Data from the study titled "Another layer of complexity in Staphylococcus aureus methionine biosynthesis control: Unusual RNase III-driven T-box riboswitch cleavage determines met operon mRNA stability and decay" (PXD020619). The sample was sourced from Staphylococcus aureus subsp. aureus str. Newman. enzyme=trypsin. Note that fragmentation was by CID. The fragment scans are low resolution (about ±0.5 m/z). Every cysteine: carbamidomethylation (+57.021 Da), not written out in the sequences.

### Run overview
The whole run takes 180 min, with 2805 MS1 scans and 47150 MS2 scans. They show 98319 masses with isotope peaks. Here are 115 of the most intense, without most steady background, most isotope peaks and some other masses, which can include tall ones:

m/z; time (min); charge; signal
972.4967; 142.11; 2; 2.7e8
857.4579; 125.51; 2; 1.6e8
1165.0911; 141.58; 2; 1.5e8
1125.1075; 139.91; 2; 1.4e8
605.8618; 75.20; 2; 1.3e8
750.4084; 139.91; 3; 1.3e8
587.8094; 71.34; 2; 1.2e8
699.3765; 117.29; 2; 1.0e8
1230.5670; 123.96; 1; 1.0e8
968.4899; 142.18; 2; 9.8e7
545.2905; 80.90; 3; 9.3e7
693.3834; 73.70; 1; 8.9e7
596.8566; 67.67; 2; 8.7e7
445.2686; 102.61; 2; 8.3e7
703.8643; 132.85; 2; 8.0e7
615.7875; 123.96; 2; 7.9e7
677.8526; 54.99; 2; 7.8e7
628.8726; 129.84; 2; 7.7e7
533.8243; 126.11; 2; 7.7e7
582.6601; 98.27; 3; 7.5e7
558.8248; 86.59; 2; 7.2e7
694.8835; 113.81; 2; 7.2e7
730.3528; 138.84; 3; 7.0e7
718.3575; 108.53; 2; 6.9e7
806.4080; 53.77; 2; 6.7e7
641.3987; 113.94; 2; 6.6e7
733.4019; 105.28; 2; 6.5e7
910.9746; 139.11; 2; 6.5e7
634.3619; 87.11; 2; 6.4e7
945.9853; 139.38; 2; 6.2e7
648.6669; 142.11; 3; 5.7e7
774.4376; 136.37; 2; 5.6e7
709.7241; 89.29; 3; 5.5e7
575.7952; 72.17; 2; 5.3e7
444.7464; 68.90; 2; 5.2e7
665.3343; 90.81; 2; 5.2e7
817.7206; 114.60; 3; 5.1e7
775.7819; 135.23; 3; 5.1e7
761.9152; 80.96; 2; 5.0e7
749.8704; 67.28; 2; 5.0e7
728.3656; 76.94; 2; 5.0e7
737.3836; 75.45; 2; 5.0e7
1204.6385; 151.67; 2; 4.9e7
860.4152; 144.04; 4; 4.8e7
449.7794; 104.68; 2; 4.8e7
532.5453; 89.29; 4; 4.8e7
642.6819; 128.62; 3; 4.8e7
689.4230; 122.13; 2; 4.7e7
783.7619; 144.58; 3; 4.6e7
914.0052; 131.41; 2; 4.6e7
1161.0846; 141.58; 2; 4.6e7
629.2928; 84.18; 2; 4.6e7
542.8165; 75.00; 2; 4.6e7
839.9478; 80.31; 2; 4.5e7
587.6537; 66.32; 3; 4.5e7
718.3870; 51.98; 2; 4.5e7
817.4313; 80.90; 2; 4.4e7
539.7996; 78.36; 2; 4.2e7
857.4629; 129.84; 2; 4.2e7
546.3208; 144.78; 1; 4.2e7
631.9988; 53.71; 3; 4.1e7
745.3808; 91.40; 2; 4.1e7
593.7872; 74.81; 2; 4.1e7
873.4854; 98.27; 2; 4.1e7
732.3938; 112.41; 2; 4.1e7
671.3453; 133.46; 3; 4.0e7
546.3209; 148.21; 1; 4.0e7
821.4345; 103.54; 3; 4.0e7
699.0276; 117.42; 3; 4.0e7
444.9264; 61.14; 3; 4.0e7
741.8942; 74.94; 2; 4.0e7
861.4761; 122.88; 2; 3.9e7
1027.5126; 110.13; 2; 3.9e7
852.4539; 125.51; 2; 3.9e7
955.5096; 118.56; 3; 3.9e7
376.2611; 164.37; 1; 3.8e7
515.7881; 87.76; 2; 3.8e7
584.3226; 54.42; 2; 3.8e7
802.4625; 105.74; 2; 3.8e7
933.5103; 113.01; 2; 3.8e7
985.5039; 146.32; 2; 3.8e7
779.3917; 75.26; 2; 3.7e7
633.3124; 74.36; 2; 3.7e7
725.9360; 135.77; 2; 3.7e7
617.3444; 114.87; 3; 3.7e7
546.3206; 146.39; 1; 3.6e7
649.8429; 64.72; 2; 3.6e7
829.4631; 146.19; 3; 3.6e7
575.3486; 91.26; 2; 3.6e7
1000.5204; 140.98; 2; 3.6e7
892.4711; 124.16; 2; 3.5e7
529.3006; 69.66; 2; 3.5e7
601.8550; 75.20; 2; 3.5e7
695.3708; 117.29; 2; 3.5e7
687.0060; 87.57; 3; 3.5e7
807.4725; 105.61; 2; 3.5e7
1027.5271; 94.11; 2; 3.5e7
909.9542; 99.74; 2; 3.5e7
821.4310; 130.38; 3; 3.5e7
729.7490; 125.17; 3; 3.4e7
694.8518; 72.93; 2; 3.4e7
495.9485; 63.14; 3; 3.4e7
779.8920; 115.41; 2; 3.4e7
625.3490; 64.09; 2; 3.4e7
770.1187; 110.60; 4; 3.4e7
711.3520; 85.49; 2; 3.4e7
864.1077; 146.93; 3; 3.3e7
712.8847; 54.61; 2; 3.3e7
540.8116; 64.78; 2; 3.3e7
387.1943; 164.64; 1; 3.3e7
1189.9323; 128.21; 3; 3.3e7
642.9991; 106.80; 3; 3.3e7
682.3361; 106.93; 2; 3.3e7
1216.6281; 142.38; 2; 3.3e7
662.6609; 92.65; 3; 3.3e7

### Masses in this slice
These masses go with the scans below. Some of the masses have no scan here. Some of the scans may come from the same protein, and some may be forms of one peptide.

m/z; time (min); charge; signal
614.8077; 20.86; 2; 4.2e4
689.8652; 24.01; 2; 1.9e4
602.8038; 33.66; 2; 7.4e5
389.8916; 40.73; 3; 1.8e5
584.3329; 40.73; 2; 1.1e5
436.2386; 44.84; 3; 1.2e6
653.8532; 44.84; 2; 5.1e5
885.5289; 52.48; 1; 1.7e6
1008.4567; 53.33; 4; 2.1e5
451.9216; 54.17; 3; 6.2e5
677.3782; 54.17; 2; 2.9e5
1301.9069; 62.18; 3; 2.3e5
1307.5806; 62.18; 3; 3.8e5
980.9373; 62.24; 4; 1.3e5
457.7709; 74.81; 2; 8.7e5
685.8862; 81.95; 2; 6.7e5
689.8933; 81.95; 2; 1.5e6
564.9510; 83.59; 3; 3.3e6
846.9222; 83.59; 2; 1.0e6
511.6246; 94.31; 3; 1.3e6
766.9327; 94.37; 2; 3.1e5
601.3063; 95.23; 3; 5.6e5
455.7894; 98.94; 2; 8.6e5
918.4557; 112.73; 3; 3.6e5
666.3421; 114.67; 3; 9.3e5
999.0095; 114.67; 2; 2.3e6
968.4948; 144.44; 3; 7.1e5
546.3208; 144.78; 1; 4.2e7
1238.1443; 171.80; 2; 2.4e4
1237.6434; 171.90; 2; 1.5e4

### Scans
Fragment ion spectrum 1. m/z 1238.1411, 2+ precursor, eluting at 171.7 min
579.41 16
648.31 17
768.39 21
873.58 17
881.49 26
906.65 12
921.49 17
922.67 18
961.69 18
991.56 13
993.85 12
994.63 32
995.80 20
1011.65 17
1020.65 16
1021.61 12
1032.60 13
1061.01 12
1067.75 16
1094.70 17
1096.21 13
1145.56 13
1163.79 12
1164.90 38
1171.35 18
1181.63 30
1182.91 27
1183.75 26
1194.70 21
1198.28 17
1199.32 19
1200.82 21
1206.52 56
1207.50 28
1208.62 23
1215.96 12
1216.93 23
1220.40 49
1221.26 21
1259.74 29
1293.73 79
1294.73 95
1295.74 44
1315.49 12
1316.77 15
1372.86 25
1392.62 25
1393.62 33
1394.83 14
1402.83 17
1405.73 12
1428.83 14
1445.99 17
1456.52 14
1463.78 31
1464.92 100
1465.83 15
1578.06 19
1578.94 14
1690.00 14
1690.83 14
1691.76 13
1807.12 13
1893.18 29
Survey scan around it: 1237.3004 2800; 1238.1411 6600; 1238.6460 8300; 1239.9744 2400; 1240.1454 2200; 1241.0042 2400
First choice: QGVQGISDLIAVSGEVN[Deamidated]LDFADVK (fairly confident); else QGVQGISDLIAVSGEVNLDFADVK selected as M+1 (doubtful)
The 1 Da shift has two readings: isotope or deamidation.
Protein: Cell division protein FtsZ (ftsZ, P0A031)
Peak labels (top candidate): 1464.92 is y14 | 1294.73 is y12 | 1295.74 is y12 isotope | 1393.62 is y13 | 994.63 is b10-NH3 or y19-H2O^2+ | 1181.63 is b12 | 1893.18 is y18 | 881.49 is b9-NH3 | 768.39 is b8-NH3 | 1578.06 is y15 | 922.67 is y8 | 1011.65 is b10 | 579.41 is y5 | 1465.83 is y14 isotope | 1578.94 is y15 isotope | 1096.21 is y21^2+ | 1145.56 is y22^2+ | 1163.79 is b12-H2O

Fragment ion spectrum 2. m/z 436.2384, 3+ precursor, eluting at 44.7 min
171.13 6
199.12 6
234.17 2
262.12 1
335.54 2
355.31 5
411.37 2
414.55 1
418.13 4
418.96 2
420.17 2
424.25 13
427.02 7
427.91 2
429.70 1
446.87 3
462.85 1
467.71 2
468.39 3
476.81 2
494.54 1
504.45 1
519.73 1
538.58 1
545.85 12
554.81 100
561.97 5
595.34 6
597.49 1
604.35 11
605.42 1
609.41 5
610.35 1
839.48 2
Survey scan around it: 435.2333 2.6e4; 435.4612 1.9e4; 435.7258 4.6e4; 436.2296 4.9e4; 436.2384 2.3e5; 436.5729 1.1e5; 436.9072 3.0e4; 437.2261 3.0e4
First choice: VVTDHGTEIGIR[Label:13C(6)15N(4)] (confident)
Protein: Urease accessory protein UreE (ureE, A6QJD1)
Peak labels: 554.81 is y10^2+ | 545.85 is y10-H2O^2+ | 604.35 is y11^2+ | 595.34 is y11-H2O^2+ | 199.12 is b2 | 171.13 is a2 | 561.97 is b11^2+ | 609.41 is b6 | 355.31 is y3 | 446.87 is y8^2+ | 468.39 is y4 | 420.17 is b8^2+ | 839.48 is b8 | 610.35 is b6 isotope

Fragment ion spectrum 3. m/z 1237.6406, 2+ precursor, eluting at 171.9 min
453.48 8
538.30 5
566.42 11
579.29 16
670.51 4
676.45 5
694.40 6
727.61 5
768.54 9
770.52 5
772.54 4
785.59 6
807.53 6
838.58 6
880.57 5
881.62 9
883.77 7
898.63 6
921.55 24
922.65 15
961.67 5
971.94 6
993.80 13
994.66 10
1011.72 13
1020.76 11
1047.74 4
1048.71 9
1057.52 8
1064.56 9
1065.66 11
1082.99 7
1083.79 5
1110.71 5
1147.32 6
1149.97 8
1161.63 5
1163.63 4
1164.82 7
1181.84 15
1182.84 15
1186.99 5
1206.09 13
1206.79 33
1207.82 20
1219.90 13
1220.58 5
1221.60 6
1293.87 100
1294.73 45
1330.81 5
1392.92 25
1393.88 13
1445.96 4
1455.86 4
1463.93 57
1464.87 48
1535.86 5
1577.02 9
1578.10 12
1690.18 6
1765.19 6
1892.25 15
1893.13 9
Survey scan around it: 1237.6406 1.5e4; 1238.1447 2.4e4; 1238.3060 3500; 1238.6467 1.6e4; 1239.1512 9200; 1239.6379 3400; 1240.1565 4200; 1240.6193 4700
Against scan 1, this peptide measures about 1.00 Da lighter. Recurring here: that scan's b10, b12 and y5.
First choice: QGVQGISDLIAVSGEVNLDFADVK (confident)
Protein: Cell division protein FtsZ (ftsZ, P0A031)
Peak labels: 1293.87 is y12 | 1463.93 is y14 | 1464.87 is y14 isotope | 1294.73 is y12 isotope | 1206.79 is y11 | 1392.92 is y13 | 921.55 is y8 | 1207.82 is y11 isotope | 579.29 is y5 | 1892.25 is y18 | 1181.84 is b12 | 922.65 is y8 isotope | 1011.72 is b10 | 1393.88 is y13 isotope | 993.80 is b10-H2O | 566.42 is b6-NH3 | 1065.66 is b11-NH3 | 1020.76 is y9 | 1893.13 is y18 isotope | 768.54 is b8-NH3 | 881.62 is b9-NH3 | 1577.02 is y15 | 1064.56 is b11-H2O | 453.48 is b5-NH3 | 1149.97 is y10 | 1082.99 is b11 | 1690.18 is y16 | 694.40 is y6 | 807.53 is y7 | 898.63 is b9 | 785.59 is b8 | 676.45 is y6-H2O | 880.57 is b9-H2O | 1535.86 is b16-H2O | 1163.63 is b12-H2O | 670.51 is b7 | 1445.96 is y14-H2O

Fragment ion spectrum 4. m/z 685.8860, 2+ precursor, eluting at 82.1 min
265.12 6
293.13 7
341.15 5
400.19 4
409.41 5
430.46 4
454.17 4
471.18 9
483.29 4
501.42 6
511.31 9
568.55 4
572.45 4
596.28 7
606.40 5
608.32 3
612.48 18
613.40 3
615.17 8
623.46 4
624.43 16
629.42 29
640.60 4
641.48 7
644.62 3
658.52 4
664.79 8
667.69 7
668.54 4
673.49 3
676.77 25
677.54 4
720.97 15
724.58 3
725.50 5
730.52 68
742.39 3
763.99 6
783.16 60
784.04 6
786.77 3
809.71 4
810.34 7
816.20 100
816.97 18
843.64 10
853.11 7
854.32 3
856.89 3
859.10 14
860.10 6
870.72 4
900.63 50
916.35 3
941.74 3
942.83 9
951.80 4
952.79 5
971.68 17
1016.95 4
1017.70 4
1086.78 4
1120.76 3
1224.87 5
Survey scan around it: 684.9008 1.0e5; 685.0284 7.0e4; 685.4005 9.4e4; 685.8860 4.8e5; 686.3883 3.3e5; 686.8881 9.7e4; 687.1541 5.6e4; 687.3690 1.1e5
First choice: LGNDAGITGAAGLIK (confident)
Protein: Glucokinase (glk, A0A0H3K8S3)
Peak labels: 730.52 is y8 | 900.63 is y10 | 629.42 is y7 | 676.77 is prec-H2O^2+ | 612.48 is y7-NH3 | 971.68 is y11 | 624.43 is b7-NH3 | 843.64 is y9 | 471.18 is b5 | 511.31 is b6-NH3 | 641.48 is b7 | 501.42 is y5 | 1224.87 is b14 | 725.50 is b8-NH3 | 572.45 is y6 | 623.46 is b7-H2O | 454.17 is b5-NH3 | 1086.78 is y12 | 400.19 is b4 | 430.46 is y4 | 742.39 is b8

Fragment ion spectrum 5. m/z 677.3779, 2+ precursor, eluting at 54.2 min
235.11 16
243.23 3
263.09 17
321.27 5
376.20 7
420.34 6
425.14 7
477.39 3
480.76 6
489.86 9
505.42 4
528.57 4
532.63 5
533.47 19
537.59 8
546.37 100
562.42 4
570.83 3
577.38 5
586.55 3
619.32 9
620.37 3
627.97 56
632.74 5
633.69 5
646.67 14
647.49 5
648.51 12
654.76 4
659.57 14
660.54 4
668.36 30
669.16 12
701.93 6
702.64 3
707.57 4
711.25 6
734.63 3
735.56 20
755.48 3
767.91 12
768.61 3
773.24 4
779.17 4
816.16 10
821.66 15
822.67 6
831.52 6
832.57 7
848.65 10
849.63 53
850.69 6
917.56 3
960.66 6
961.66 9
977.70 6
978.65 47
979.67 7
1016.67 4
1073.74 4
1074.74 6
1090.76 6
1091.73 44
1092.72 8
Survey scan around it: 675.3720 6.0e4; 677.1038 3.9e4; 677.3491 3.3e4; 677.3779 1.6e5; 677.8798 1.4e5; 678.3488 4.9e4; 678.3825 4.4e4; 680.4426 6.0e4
First choice: VYLENSDLVK[Label:13C(6)15N(2)]R[Label:13C(6)15N(4)] (confident)
Protein: Urease accessory protein UreE (ureE, A6QJD1)
Peak labels: 546.37 is y9^2+ | 627.97 is y10^2+ | 849.63 is y7 | 978.65 is y8 | 1091.73 is y9 | 668.36 is prec-H2O^2+ | 735.56 is y6 | 533.47 is y4 | 263.09 is b2 | 235.11 is a2 | 648.51 is y5 | 961.66 is y8-NH3 | 619.32 is b5 | 489.86 is y8^2+ | 1092.72 is y9 isotope | 832.57 is y7-NH3 | 979.67 is y8 isotope | 420.34 is y3 | 831.52 is y7-H2O | 850.69 is y7 isotope | 960.66 is y8-H2O | 1074.74 is y9-NH3 | 321.27 is y2 | 1016.67 is b9-NH3 | 1073.74 is y9-H2O | 505.42 is b4 | 620.37 is b5 isotope | 917.56 is b8-NH3 | 477.39 is a4

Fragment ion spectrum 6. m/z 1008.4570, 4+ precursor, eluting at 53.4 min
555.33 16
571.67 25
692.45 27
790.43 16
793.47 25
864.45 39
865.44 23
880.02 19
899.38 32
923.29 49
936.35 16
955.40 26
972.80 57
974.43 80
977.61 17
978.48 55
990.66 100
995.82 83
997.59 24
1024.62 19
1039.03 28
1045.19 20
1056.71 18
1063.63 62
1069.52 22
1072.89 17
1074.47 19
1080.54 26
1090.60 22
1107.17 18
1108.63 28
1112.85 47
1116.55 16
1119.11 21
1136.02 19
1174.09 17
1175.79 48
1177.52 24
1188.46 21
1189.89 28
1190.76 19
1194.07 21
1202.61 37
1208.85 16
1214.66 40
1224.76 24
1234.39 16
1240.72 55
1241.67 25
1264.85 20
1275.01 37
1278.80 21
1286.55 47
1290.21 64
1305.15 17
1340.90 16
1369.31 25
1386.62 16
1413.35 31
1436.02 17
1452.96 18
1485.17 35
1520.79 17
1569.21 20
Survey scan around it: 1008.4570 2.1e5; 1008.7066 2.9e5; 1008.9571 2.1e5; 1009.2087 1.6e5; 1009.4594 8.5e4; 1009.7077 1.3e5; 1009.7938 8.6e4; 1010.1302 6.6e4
First choice: KSGSTGFGTSVNTSSNATSKDESFTSNSSNAQATDSVSER (fairly confident)
Protein: Cell division protein FtsZ (ftsZ, P0A031)
Peak labels: 1063.63 is y10 | 923.29 is b28^3+ | 1286.55 is b39^3+ | 1214.66 is b37^3+ | 864.45 is y8 | 1189.89 is b24^2+ | 692.45 is y6 | 1080.54 is b33^3+ | 793.47 is y7 | 1177.52 is y11 | 1224.76 is b13 or y23^2+ | 865.44 is y8 isotope | 1264.85 is y12 | 1107.17 is b23-H2O^2+ | 1056.71 is b32^3+ | 1072.89 is b22^2+ | 1174.09 is y22^2+ | 1340.90 is b27^2+

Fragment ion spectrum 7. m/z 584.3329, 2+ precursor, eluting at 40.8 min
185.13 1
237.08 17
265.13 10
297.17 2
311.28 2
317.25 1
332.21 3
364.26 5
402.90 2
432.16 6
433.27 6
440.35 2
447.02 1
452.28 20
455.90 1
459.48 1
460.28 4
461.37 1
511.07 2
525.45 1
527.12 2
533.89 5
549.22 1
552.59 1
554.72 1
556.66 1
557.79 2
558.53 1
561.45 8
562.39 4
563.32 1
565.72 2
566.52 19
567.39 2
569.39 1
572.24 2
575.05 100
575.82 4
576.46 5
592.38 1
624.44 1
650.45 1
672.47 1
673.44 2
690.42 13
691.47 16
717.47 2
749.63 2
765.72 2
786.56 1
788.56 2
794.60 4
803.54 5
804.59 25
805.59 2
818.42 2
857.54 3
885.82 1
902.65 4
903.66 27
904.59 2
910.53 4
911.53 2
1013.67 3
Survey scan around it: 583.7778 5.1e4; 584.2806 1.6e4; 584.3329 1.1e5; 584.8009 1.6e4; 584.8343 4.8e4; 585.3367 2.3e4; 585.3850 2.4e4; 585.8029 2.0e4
First choice: TYVLDK[Label:13C(6)15N(2)]EGVK[Label:13C(6)15N(2)] (confident)
Protein: Glucokinase (glk, A0A0H3K8S3)
Peak labels: 575.05 is prec-H2O^2+ | 903.66 is y8 | 804.59 is y7 | 452.28 is y8^2+ | 237.08 is a2 | 691.47 is y6 | 265.13 is b2 | 576.46 is y5 | 533.89 is y9^2+ | 364.26 is b3 | 460.28 is b4-NH3 | 1013.67 is b9 | 857.54 is b7 | 440.35 is y4 | 805.59 is y7 isotope | 311.28 is y3 | 904.59 is y8 isotope | 461.37 is b4-NH3 isotope

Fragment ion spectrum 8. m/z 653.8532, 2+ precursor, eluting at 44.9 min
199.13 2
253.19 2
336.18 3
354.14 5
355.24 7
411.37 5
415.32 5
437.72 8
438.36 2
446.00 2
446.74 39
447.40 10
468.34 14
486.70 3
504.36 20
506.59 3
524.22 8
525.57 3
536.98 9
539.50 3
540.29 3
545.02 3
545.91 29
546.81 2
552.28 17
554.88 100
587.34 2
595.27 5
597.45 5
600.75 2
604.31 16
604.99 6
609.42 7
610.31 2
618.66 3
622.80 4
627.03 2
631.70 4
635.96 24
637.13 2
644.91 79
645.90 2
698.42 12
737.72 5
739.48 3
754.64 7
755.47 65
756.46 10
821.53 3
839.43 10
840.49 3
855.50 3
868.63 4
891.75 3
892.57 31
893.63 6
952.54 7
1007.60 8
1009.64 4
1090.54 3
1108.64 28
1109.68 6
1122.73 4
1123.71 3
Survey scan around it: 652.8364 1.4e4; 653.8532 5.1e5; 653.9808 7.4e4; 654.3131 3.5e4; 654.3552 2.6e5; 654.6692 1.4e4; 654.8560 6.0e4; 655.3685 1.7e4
The same neutral mass as scan 2, at another charge and at about the same time. The peaks in common include that scan's b2, b6, b8, y3, y4, y8^2+, y10^2+ and y11^2+.
First choice: VVTDHGTEIGIR[Label:13C(6)15N(4)] (confident)
Protein: Urease accessory protein UreE (ureE, A6QJD1)
Peak labels: 554.88 is y10^2+ | 644.91 is prec-H2O^2+ | 755.47 is y7 | 446.74 is y8^2+ | 892.57 is y8 | 545.91 is y10-H2O^2+ | 1108.64 is y10 | 504.36 is y9^2+ | 552.28 is b5 | 604.31 is y11^2+ | 468.34 is y4 | 698.42 is y6 | 756.46 is y7 isotope | 839.43 is b8 | 524.22 is a5 | 1007.60 is y9 | 609.42 is b6 | 355.24 is y3 | 952.54 is b9 | 893.63 is y8 isotope | 1109.68 is y10 isotope | 597.45 is y5 | 415.32 is b4 | 1122.73 is b11 | 1009.64 is b10 | 840.49 is b8 isotope | 1090.54 is y10-H2O | 1123.71 is b11 isotope | 199.13 is b2 | 610.31 is b6 isotope

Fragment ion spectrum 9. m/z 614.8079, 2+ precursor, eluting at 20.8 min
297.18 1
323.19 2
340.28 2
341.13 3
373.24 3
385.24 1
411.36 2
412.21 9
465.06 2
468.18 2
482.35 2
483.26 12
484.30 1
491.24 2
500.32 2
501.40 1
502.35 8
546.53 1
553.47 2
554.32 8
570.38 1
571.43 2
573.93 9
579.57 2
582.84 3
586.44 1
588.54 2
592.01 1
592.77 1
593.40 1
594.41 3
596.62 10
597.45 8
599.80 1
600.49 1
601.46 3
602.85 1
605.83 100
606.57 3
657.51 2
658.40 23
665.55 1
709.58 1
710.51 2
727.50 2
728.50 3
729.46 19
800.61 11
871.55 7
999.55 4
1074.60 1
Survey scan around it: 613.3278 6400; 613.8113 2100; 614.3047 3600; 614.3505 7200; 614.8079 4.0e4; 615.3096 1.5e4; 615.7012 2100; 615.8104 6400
First choice: QTQAAAGVEAM[Oxidation]K[Label:13C(6)15N(2)] (confident)
Protein: Cell division protein FtsZ (ftsZ, P0A031)
Peak labels: 605.83 is prec-H2O^2+ | 658.40 is y6 | 729.46 is y7 | 483.26 is b5-NH3 | 800.61 is y8 | 412.21 is b4-NH3 | 554.32 is b6-NH3 | 502.35 is y4 | 871.55 is y9 | 999.55 is y10 | 601.46 is y5 | 341.13 is b3-NH3 | 373.24 is y3 | 553.47 is b6-H2O | 710.51 is b8-NH3 | 500.32 is b5 | 727.50 is b8 | 482.35 is b5-H2O | 411.36 is b4-H2O | 571.43 is b6 | 1074.60 is b11

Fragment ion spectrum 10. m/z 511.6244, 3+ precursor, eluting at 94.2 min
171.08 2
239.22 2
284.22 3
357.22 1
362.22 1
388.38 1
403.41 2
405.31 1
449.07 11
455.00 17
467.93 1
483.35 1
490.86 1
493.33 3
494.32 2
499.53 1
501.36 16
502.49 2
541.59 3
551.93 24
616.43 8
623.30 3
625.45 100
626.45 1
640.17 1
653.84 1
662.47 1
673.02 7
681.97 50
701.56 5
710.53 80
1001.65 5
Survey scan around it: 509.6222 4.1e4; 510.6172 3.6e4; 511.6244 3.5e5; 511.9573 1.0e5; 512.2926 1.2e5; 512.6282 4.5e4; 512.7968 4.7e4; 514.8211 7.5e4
First choice: LGIFTPELEQLHK[Label:13C(6)15N(2)] (confident)
Protein: Glucokinase (glk, A0A0H3K8S3)
Peak labels: 625.45 is y10^2+ | 710.53 is y12^2+ | 681.97 is y11^2+ | 551.93 is y9^2+ | 455.00 is y11^3+ | 449.07 is y11-H2O^3+ | 616.43 is y10-H2O^2+ | 673.02 is y11-H2O^2+ | 701.56 is y12-H2O^2+ | 1001.65 is y8 | 284.22 is b3

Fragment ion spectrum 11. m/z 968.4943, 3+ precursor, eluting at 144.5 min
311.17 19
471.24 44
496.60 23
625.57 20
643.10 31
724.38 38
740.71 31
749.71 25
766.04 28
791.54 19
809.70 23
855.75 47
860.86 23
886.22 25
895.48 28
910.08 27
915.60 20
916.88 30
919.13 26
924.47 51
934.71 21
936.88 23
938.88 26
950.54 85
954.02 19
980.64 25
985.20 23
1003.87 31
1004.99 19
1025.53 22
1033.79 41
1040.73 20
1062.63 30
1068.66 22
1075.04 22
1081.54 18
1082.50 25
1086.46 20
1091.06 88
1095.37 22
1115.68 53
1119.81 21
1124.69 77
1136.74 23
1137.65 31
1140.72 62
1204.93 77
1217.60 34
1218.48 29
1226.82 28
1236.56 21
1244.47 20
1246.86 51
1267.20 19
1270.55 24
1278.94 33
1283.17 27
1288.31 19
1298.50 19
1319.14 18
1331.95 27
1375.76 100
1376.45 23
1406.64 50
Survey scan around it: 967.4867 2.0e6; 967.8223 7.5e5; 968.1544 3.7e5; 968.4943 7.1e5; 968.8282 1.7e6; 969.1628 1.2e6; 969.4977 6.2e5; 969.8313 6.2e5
First choice: HLPAQFTETEMLVQYDYLVEDLLK[Label:13C(6)15N(2)] (fairly confident)
Protein: Urease accessory protein UreE (ureE, A6QJD1)
Peak labels: 1204.93 is b20^2+ | 1115.68 is y9 | 924.47 is b8 | 1406.64 is y11 | 1033.79 is b17^2+ | 724.38 is y6 | 1278.94 is y21^2+ | 749.71 is b13^2+ | 1025.53 is b9 | 625.57 is y5 | 1081.54 is b18-H2O^2+

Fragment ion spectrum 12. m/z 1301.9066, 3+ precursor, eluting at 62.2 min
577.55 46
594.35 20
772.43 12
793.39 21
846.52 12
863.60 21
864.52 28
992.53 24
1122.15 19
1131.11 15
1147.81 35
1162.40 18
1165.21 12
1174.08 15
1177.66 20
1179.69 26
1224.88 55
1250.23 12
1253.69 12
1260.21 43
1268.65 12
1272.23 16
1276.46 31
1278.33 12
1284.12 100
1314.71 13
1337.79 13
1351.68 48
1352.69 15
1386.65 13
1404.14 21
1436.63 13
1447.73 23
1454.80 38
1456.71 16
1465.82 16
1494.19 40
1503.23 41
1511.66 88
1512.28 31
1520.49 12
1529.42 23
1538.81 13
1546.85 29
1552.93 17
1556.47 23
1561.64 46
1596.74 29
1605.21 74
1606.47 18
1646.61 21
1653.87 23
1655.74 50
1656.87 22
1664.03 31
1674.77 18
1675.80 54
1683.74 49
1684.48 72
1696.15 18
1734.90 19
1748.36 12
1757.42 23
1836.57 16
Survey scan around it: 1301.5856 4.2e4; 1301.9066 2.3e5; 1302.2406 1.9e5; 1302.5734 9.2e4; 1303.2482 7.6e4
First choice: SGSTGFGTSVN[Deamidated]TSSNATSKDESFTSNSSNAQATDSVSER (tentative); else SGSTGFGTSVNTSSNATSKDESFTSNSSNAQATDSVSER selected as M+1 (tentative); else SGSTGFGTSVNTSSN[Deamidated]ATSKDESFTSNSSNAQATDSVSER (doubtful)
Protein: Cell division protein FtsZ (ftsZ, P0A031)
Peak labels (top candidate): 1605.21 is y31^2+ | 1684.48 is y33^2+ | 1224.88 is y23^2+ | 1655.74 is y32^2+ | 1351.68 is y13 | 1561.64 is y30^2+ | 577.55 is y5 | 1260.21 is y24^2+ | 1454.80 is y28^2+ | 1664.03 is b34^2+ | 1512.28 is y29^2+ | 864.52 is y8 | 992.53 is y9 | 1447.73 is y14-H2O or b30-H2O^2+ | 1556.47 is b32^2+ | 1653.87 is y16 | 1757.42 is b36^2+ | 793.39 is y7 | 863.60 is b10-H2O | 1404.14 is y27^2+ | 594.35 is b7 | 1177.66 is y11 | 1552.93 is y15 or y30-H2O^2+ | 1465.82 is y14 | 1456.71 is b16 or b30^2+ | 1174.08 is y22^2+ | 1352.69 is y13 isotope | 1165.21 is y22-H2O^2+ | 846.52 is y8-H2O | 1748.36 is b36-H2O^2+ | 1253.69 is b14-H2O

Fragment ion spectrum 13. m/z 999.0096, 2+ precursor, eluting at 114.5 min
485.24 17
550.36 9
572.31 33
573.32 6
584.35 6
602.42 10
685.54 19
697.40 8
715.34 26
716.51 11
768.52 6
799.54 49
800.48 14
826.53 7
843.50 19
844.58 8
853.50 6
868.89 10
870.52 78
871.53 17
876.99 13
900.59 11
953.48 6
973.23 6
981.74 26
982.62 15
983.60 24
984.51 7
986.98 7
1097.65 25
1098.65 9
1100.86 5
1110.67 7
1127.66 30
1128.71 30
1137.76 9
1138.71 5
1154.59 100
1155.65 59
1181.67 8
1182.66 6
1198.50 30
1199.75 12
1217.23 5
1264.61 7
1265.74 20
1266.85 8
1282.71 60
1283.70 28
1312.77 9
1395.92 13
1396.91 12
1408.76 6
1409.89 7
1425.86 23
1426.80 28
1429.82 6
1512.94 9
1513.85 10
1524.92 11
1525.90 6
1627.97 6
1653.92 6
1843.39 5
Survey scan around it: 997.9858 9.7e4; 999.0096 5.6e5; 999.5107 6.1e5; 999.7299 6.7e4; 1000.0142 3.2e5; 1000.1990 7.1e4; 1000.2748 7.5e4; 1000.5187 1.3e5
First choice: MIVEEIQGNIANLSNSEK[Label:13C(6)15N(2)] (confident)
Protein: Urease accessory protein UreE (ureE, A6QJD1)
Peak labels: 1154.59 is y11 | 870.52 is y8 | 1282.71 is y12 | 1155.65 is y11 isotope | 799.54 is y7 | 572.31 is y5 | 1127.66 is b10 | 1283.70 is y12 isotope | 715.34 is b6 | 1097.65 is y10 | 983.60 is y9 | 1425.86 is b13 | 1265.74 is y12-NH3 | 685.54 is y6 | 843.50 is b7 | 485.24 is y4 | 871.53 is y8 isotope | 800.48 is y7 isotope | 1395.92 is y13 | 876.99 is y16^2+ | 1396.91 is y13 isotope | 900.59 is b8 | 716.51 is b6 isotope | 1524.92 is y14 | 602.42 is b5 | 1513.85 is b14 isotope | 1512.94 is b14 | 1312.77 is b12 | 1098.65 is y10 isotope | 1181.67 is b11-NH3 | 697.40 is b6-H2O | 1266.85 is y12-NH3 isotope | 844.58 is b7 isotope | 1264.61 is y12-H2O | 984.51 is y9 isotope | 826.53 is b7-NH3 | 1110.67 is b10-NH3 | 1409.89 is b13-NH3 isotope | 1653.92 is y15 | 1408.76 is b13-NH3 | 573.32 is y5 isotope | 1525.90 is y14 isotope | 1182.66 is b11-NH3 isotope | 853.50 is y8-NH3 | 584.35 is b5-H2O

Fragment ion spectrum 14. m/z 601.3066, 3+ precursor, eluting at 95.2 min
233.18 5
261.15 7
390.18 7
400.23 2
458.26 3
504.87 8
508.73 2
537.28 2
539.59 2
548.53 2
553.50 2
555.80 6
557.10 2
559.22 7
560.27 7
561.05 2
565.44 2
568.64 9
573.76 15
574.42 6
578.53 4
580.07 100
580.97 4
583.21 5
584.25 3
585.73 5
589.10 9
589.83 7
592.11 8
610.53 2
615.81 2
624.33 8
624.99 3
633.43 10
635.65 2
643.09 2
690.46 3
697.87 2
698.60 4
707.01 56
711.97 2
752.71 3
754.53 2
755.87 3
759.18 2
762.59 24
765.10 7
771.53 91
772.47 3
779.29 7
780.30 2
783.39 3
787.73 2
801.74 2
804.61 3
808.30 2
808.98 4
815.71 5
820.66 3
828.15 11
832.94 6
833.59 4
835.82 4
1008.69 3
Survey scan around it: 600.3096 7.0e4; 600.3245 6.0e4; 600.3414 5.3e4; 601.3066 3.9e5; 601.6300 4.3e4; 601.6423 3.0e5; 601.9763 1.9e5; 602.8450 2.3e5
First choice: M[Oxidation]LEFEQGFNHLATLK[Label:13C(6)15N(2)] (confident)
Protein: Cell division protein FtsZ (ftsZ, P0A031)
Peak labels: 771.53 is y13^2+ | 707.01 is y12^2+ | 762.59 is y13-H2O^2+ | 828.15 is y14^2+ | 633.43 is y11^2+ | 568.64 is y10^2+ | 504.87 is y9^2+ | 261.15 is b2 | 390.18 is b3 | 233.18 is a2 | 690.46 is y6 | 804.61 is y7 | 1008.69 is y9 | 537.28 is b4 | 553.50 is y5

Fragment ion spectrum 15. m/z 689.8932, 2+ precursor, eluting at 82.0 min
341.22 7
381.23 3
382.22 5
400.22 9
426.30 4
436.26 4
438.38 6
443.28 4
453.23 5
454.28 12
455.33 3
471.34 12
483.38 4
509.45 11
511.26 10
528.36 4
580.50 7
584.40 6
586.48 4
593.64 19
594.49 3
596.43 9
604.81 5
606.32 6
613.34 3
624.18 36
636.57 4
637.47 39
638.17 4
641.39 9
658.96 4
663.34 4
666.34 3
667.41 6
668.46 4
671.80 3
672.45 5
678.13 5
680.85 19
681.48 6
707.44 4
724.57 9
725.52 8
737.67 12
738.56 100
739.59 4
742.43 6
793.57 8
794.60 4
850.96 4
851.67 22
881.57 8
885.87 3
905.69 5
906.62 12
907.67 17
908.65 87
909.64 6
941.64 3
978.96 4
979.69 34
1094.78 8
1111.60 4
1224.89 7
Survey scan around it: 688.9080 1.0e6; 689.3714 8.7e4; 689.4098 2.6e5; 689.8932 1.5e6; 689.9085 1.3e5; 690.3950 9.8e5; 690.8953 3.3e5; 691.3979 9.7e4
Against scan 4, this peptide measures about 8.01 Da heavier. Shared peaks include that scan's b4, b5, b7, b8 and b14. Moved by the same mass: that scan's y4 to 438.38, y5 to 509.45, y6 to 580.50, y7 to 637.47, y8 to 738.56.
First choice: LGNDAGITGAAGLIK[Label:13C(6)15N(2)] (confident)
Protein: Glucokinase (glk, A0A0H3K8S3)
Peak labels: 738.56 is y8 | 908.65 is y10 | 637.47 is y7 | 979.69 is y11 | 851.67 is y9 | 680.85 is prec-H2O^2+ | 454.28 is b5-NH3 | 471.34 is b5 | 509.45 is y5 | 511.26 is b6-NH3 | 724.57 is b8-H2O | 641.39 is b7 | 400.22 is b4 | 1094.78 is y12 | 1224.89 is b14 | 580.50 is y6 | 742.43 is b8 | 438.38 is y4 | 909.64 is y10 isotope | 453.23 is b5-H2O | 382.22 is b4-H2O | 528.36 is b6 | 1111.60 is b13 | 739.59 is y8 isotope | 443.28 is a5 | 941.64 is b11 | 455.33 is b5-NH3 isotope

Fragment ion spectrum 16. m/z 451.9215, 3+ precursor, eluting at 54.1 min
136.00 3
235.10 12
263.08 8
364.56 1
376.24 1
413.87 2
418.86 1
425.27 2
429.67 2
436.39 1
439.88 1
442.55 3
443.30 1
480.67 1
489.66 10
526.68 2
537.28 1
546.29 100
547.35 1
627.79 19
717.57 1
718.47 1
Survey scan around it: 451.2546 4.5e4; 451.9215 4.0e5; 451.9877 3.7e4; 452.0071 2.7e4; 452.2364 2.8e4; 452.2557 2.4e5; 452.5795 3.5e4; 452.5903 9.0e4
Same neutral mass as scan 5, at another charge and at about the same time. The peaks in common include that scan's b2, y8^2+, y9^2+ and y10^2+.
First choice: VYLENSDLVK[Label:13C(6)15N(2)]R[Label:13C(6)15N(4)] (fairly confident)
Protein: Urease accessory protein UreE (ureE, A6QJD1)
Peak labels: 546.29 is y9^2+ | 627.79 is y10^2+ | 235.10 is a2 | 489.66 is y8^2+ | 263.08 is b2 | 136.00 is imm. Y | 425.27 is y7^2+

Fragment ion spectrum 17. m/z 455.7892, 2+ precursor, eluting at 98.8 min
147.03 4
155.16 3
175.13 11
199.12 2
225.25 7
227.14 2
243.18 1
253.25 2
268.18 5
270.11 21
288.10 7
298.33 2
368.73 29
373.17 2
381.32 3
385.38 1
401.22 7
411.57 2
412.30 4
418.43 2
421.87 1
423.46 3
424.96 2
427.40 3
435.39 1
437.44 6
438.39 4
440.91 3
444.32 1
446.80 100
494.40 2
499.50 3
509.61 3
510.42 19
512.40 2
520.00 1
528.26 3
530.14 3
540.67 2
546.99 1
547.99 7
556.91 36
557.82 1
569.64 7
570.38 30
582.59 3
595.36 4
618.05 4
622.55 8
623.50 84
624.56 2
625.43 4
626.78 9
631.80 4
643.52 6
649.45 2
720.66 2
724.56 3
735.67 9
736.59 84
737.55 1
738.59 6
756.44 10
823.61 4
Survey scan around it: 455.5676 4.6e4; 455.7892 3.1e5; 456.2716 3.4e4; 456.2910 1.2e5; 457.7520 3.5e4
First choice: SSILELIK[Label:13C(6)15N(2)] (confident)
Protein: Glucokinase (glk, A0A0H3K8S3)
Peak labels: 446.80 is prec-H2O^2+ | 623.50 is y5 | 736.59 is y6 | 368.73 is y6^2+ | 270.11 is b3-H2O | 510.42 is y4 | 175.13 is b2 | 756.44 is b7 | 401.22 is b4 | 288.10 is b3 | 643.52 is b6 | 738.59 is b7-H2O | 268.18 is y2 | 823.61 is y7 | 625.43 is b6-H2O | 412.30 is y7^2+ | 381.32 is y3 | 155.16 is y1 | 624.56 is y5 isotope | 737.55 is y6 isotope

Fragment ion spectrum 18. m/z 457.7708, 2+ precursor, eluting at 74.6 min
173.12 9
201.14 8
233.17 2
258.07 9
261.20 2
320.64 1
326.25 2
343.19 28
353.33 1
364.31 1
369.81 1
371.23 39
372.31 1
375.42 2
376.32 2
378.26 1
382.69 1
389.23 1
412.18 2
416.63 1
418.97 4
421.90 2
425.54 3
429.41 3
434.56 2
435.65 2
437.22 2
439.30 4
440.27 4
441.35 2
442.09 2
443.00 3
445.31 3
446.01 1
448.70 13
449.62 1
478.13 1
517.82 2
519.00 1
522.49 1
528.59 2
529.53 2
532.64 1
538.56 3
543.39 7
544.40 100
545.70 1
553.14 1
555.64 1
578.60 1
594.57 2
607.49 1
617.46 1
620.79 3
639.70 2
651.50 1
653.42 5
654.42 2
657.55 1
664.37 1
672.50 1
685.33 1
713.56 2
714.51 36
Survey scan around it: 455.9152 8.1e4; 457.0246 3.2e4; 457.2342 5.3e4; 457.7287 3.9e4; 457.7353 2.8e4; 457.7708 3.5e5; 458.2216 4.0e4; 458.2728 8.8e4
First choice: unidentified

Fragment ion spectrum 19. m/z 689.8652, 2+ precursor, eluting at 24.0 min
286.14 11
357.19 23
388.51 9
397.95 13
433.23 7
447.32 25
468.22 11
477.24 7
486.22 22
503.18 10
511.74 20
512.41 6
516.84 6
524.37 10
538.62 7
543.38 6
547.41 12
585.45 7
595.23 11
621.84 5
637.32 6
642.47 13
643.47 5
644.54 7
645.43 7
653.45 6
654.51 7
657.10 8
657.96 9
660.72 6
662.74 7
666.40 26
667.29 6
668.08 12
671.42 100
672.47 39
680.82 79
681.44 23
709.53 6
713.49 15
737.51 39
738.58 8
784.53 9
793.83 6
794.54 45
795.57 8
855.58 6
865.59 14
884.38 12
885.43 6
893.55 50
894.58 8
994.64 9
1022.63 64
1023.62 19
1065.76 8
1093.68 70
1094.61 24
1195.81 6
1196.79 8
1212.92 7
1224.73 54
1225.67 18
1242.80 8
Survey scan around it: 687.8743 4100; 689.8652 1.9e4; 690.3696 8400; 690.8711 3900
First choice: R[Label:13C(6)15N(4)]QTQAAAGVEAMK[Label:13C(6)15N(2)] (confident)
Protein: Cell division protein FtsZ (ftsZ, P0A031)
Peak labels: 680.82 is prec-H2O^2+ | 1093.68 is b11 | 1022.63 is b10 | 1224.73 is b12 | 893.55 is b9 | 794.54 is b8 | 737.51 is b7 | 666.40 is b6 | 447.32 is b9^2+ | 1094.61 is b11 isotope | 357.19 is y3 or y7^2+ | 486.22 is y4 | 1023.62 is b10 isotope | 1225.67 is b12 isotope | 713.49 is y7 | 865.59 is a9 | 642.47 is y6 | 397.95 is b8^2+ | 547.41 is b11^2+ | 286.14 is y2 | 524.37 is b4 | 994.64 is a10 | 784.53 is y8 | 795.57 is b8 isotope | 894.58 is b9 isotope | 1196.79 is a12 | 738.58 is b7 isotope | 585.45 is y5 | 855.58 is y9 | 709.53 is a7 | 667.29 is b6 isotope | 643.47 is y6 isotope

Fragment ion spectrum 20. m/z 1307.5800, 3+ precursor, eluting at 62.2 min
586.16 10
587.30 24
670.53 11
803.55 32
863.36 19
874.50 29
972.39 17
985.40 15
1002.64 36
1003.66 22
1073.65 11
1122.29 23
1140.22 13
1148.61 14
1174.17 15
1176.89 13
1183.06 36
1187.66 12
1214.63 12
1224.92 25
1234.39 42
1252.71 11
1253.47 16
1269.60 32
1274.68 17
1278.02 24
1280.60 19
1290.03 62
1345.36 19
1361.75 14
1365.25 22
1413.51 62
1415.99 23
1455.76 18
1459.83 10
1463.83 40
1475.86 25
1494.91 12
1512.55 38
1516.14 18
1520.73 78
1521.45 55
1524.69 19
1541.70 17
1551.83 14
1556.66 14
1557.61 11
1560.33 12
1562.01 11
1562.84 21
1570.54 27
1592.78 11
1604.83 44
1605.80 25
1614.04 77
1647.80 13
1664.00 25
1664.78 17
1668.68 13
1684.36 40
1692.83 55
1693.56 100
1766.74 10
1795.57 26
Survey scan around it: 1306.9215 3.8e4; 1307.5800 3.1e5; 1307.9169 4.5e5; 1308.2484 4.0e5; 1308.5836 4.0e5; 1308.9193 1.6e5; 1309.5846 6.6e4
First choice: SGSTGFGTSVNTSSNATSK[Label:13C(6)15N(2)]DESFTSNSSNAQATDSVSER[Label:13C(6)15N(4)] (confident)
Protein: Cell division protein FtsZ (ftsZ, P0A031)
Peak labels: 1520.73 is y29^2+ | 1614.04 is y31^2+ | 1413.51 is y27^2+ | 1692.83 is y33^2+ | 1463.83 is y28^2+ | 1002.64 is y9 | 1183.06 is y22^2+ | 803.55 is y7 | 874.50 is y8 | 1570.54 is y30^2+ | 1664.00 is y16 | 1475.86 is y14 | 587.30 is y5 | 1415.99 is b29-H2O^2+ | 1003.66 is y9 isotope | 1562.84 is y15 | 1280.60 is b26^2+ | 1455.76 is b16 | 1274.68 is y12 | 1556.66 is b17 | 1361.75 is y13 | 1187.66 is y11 | 1252.71 is b14-H2O | 1557.61 is b17 isotope | 1073.65 is y10 | 1766.74 is y34^2+

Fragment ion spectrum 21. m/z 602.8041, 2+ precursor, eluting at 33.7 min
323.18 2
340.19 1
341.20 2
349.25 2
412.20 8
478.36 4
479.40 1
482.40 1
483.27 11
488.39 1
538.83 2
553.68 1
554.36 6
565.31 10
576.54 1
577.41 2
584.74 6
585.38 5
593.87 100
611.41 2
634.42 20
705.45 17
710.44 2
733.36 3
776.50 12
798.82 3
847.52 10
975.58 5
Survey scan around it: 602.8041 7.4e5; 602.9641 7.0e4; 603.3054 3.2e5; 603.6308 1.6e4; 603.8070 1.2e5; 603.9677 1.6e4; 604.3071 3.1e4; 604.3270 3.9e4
Relative to scan 9, this peptide measures about 24.01 Da lighter. Shifted by that mass: scan 9's y3 to 349.25, y4 to 478.36, y5 to 577.41, y6 to 634.42, y7 to 705.45.
First choice: QTQAAAGVEAMK (confident)
Protein: Cell division protein FtsZ (ftsZ, P0A031)
Peak labels: 593.87 is prec-H2O^2+ | 634.42 is y6 | 705.45 is y7 | 776.50 is y8 | 483.27 is b5-NH3 | 847.52 is y9 | 412.20 is b4-NH3 | 554.36 is b6-NH3 | 975.58 is y10 | 478.36 is y4 | 710.44 is b8-NH3 | 341.20 is b3-NH3 | 349.25 is y3 | 577.41 is y5 | 479.40 is y4 isotope

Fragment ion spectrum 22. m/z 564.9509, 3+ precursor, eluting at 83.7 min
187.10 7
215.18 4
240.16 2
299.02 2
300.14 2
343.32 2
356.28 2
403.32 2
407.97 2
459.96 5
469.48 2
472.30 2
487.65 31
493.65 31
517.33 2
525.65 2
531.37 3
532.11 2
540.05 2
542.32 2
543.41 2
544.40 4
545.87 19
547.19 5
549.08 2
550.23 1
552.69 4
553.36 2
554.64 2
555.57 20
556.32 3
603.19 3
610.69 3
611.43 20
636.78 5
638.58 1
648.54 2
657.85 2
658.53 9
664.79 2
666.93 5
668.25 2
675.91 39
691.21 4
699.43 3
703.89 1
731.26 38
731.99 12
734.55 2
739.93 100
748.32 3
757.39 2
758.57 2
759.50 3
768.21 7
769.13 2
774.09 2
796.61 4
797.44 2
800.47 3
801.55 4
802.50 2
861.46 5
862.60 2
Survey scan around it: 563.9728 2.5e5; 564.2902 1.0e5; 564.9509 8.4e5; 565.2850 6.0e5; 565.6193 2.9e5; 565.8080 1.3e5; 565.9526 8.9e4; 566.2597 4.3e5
First choice: TLQEMGDIAHQLGNR[Label:13C(6)15N(4)] (confident)
Protein: Urease accessory protein UreE (ureE, A6QJD1)
Peak labels: 739.93 is y13^2+ | 675.91 is y12^2+ | 493.65 is y13^3+ | 611.43 is y11^2+ | 545.87 is y10^2+ | 187.10 is a2 | 459.96 is y8^2+ | 215.18 is b2 | 796.61 is y14^2+ | 603.19 is b5 | 472.30 is b4

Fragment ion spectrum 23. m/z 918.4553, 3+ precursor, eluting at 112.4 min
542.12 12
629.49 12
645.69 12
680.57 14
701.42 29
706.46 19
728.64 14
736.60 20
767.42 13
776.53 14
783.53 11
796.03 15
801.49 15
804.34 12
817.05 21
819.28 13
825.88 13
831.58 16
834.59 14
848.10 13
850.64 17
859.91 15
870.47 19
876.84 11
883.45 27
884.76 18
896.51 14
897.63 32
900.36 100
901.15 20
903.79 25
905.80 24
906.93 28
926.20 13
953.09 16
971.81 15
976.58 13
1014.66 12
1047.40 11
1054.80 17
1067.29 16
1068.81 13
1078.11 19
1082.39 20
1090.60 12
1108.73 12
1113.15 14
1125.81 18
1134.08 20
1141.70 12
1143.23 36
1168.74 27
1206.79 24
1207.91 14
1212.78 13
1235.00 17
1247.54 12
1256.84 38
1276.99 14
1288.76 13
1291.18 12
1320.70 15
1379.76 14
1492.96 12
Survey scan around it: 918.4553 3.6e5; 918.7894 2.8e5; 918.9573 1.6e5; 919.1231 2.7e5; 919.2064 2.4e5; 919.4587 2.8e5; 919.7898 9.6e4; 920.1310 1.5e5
First choice: MIDHGMNNVEFIAINTDGQALNLSK[Label:13C(6)15N(2)] (tentative)
Protein: Cell division protein FtsZ (ftsZ, P0A031), if the peptide is right
Peak labels: 1256.84 is b23^2+ | 1143.23 is b21^2+ | 701.42 is b12^2+ | 1168.74 is y11 | 850.64 is b15^2+

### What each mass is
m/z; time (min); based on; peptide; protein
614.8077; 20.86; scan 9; QTQAAAGVEAM[Oxidation]K[Label:13C(6)15N(2)]; ftsZ
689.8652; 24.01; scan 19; R[Label:13C(6)15N(4)]QTQAAAGVEAMK[Label:13C(6)15N(2)]; ftsZ
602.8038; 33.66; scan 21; QTQAAAGVEAMK; ftsZ
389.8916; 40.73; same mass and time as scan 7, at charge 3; TYVLDK[Label:13C(6)15N(2)]EGVK[Label:13C(6)15N(2)]; glk
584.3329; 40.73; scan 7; TYVLDK[Label:13C(6)15N(2)]EGVK[Label:13C(6)15N(2)]; glk
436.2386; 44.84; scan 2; VVTDHGTEIGIR[Label:13C(6)15N(4)]; ureE
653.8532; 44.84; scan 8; VVTDHGTEIGIR[Label:13C(6)15N(4)]; ureE
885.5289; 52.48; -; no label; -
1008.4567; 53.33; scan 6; KSGSTGFGTSVNTSSNATSKDESFTSNSSNAQATDSVSER; ftsZ
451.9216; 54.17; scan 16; VYLENSDLVK[Label:13C(6)15N(2)]R[Label:13C(6)15N(4)]; ureE
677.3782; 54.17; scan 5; VYLENSDLVK[Label:13C(6)15N(2)]R[Label:13C(6)15N(4)]; ureE
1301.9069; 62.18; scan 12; SGSTGFGTSVN[Deamidated]TSSNATSKDESFTSNSSNAQATDSVSER (modification uncertain); ftsZ
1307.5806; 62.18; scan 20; SGSTGFGTSVNTSSNATSK[Label:13C(6)15N(2)]DESFTSNSSNAQATDSVSER[Label:13C(6)15N(4)]; ftsZ
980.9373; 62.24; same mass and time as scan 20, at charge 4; SGSTGFGTSVNTSSNATSK[Label:13C(6)15N(2)]DESFTSNSSNAQATDSVSER[Label:13C(6)15N(4)]; ftsZ
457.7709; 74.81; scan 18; no label; -
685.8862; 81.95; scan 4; LGNDAGITGAAGLIK; glk
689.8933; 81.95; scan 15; LGNDAGITGAAGLIK[Label:13C(6)15N(2)]; glk
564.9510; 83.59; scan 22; TLQEMGDIAHQLGNR[Label:13C(6)15N(4)]; ureE
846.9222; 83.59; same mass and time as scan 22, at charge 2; TLQEMGDIAHQLGNR[Label:13C(6)15N(4)]; ureE
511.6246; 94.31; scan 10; LGIFTPELEQLHK[Label:13C(6)15N(2)]; glk
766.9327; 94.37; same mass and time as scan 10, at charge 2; LGIFTPELEQLHK[Label:13C(6)15N(2)]; glk
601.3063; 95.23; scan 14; M[Oxidation]LEFEQGFNHLATLK[Label:13C(6)15N(2)]; ftsZ
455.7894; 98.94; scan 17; SSILELIK[Label:13C(6)15N(2)]; glk
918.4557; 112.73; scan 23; MIDHGMNNVEFIAINTDGQALNLSK[Label:13C(6)15N(2)] (uncertain); ftsZ, if the peptide is right
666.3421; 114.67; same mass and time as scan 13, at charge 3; MIVEEIQGNIANLSNSEK[Label:13C(6)15N(2)]; ureE
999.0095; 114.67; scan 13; MIVEEIQGNIANLSNSEK[Label:13C(6)15N(2)]; ureE
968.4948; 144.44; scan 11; HLPAQFTETEMLVQYDYLVEDLLK[Label:13C(6)15N(2)]; ureE
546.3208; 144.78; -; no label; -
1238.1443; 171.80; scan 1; QGVQGISDLIAVSGEVN[Deamidated]LDFADVK; ftsZ
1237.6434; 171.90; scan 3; QGVQGISDLIAVSGEVNLDFADVK; ftsZ

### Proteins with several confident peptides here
- Scans 1, 3, 6, 9, 12, 14, 19, 20 and 21: 6 peptides of Cell division protein FtsZ (ftsZ, P0A031). These scans cover residues 1-15, 143-155, 192-215 and 325-364 of its 390 residues. Scan 23 may belong here too.
- Scans 2, 5, 8, 11, 13, 16 and 22: 5 peptides of Urease accessory protein UreE (ureE, A6QJD1). These scans cover residues 1-18, 25-35, 39-50 and 87-125 of its 150 residues.
- Scans 4, 7, 10, 15 and 17: 4 peptides of Glucokinase (glk, A0A0H3K8S3). These scans cover residues 17-29, 210-217 and 304-328 of its 328 residues.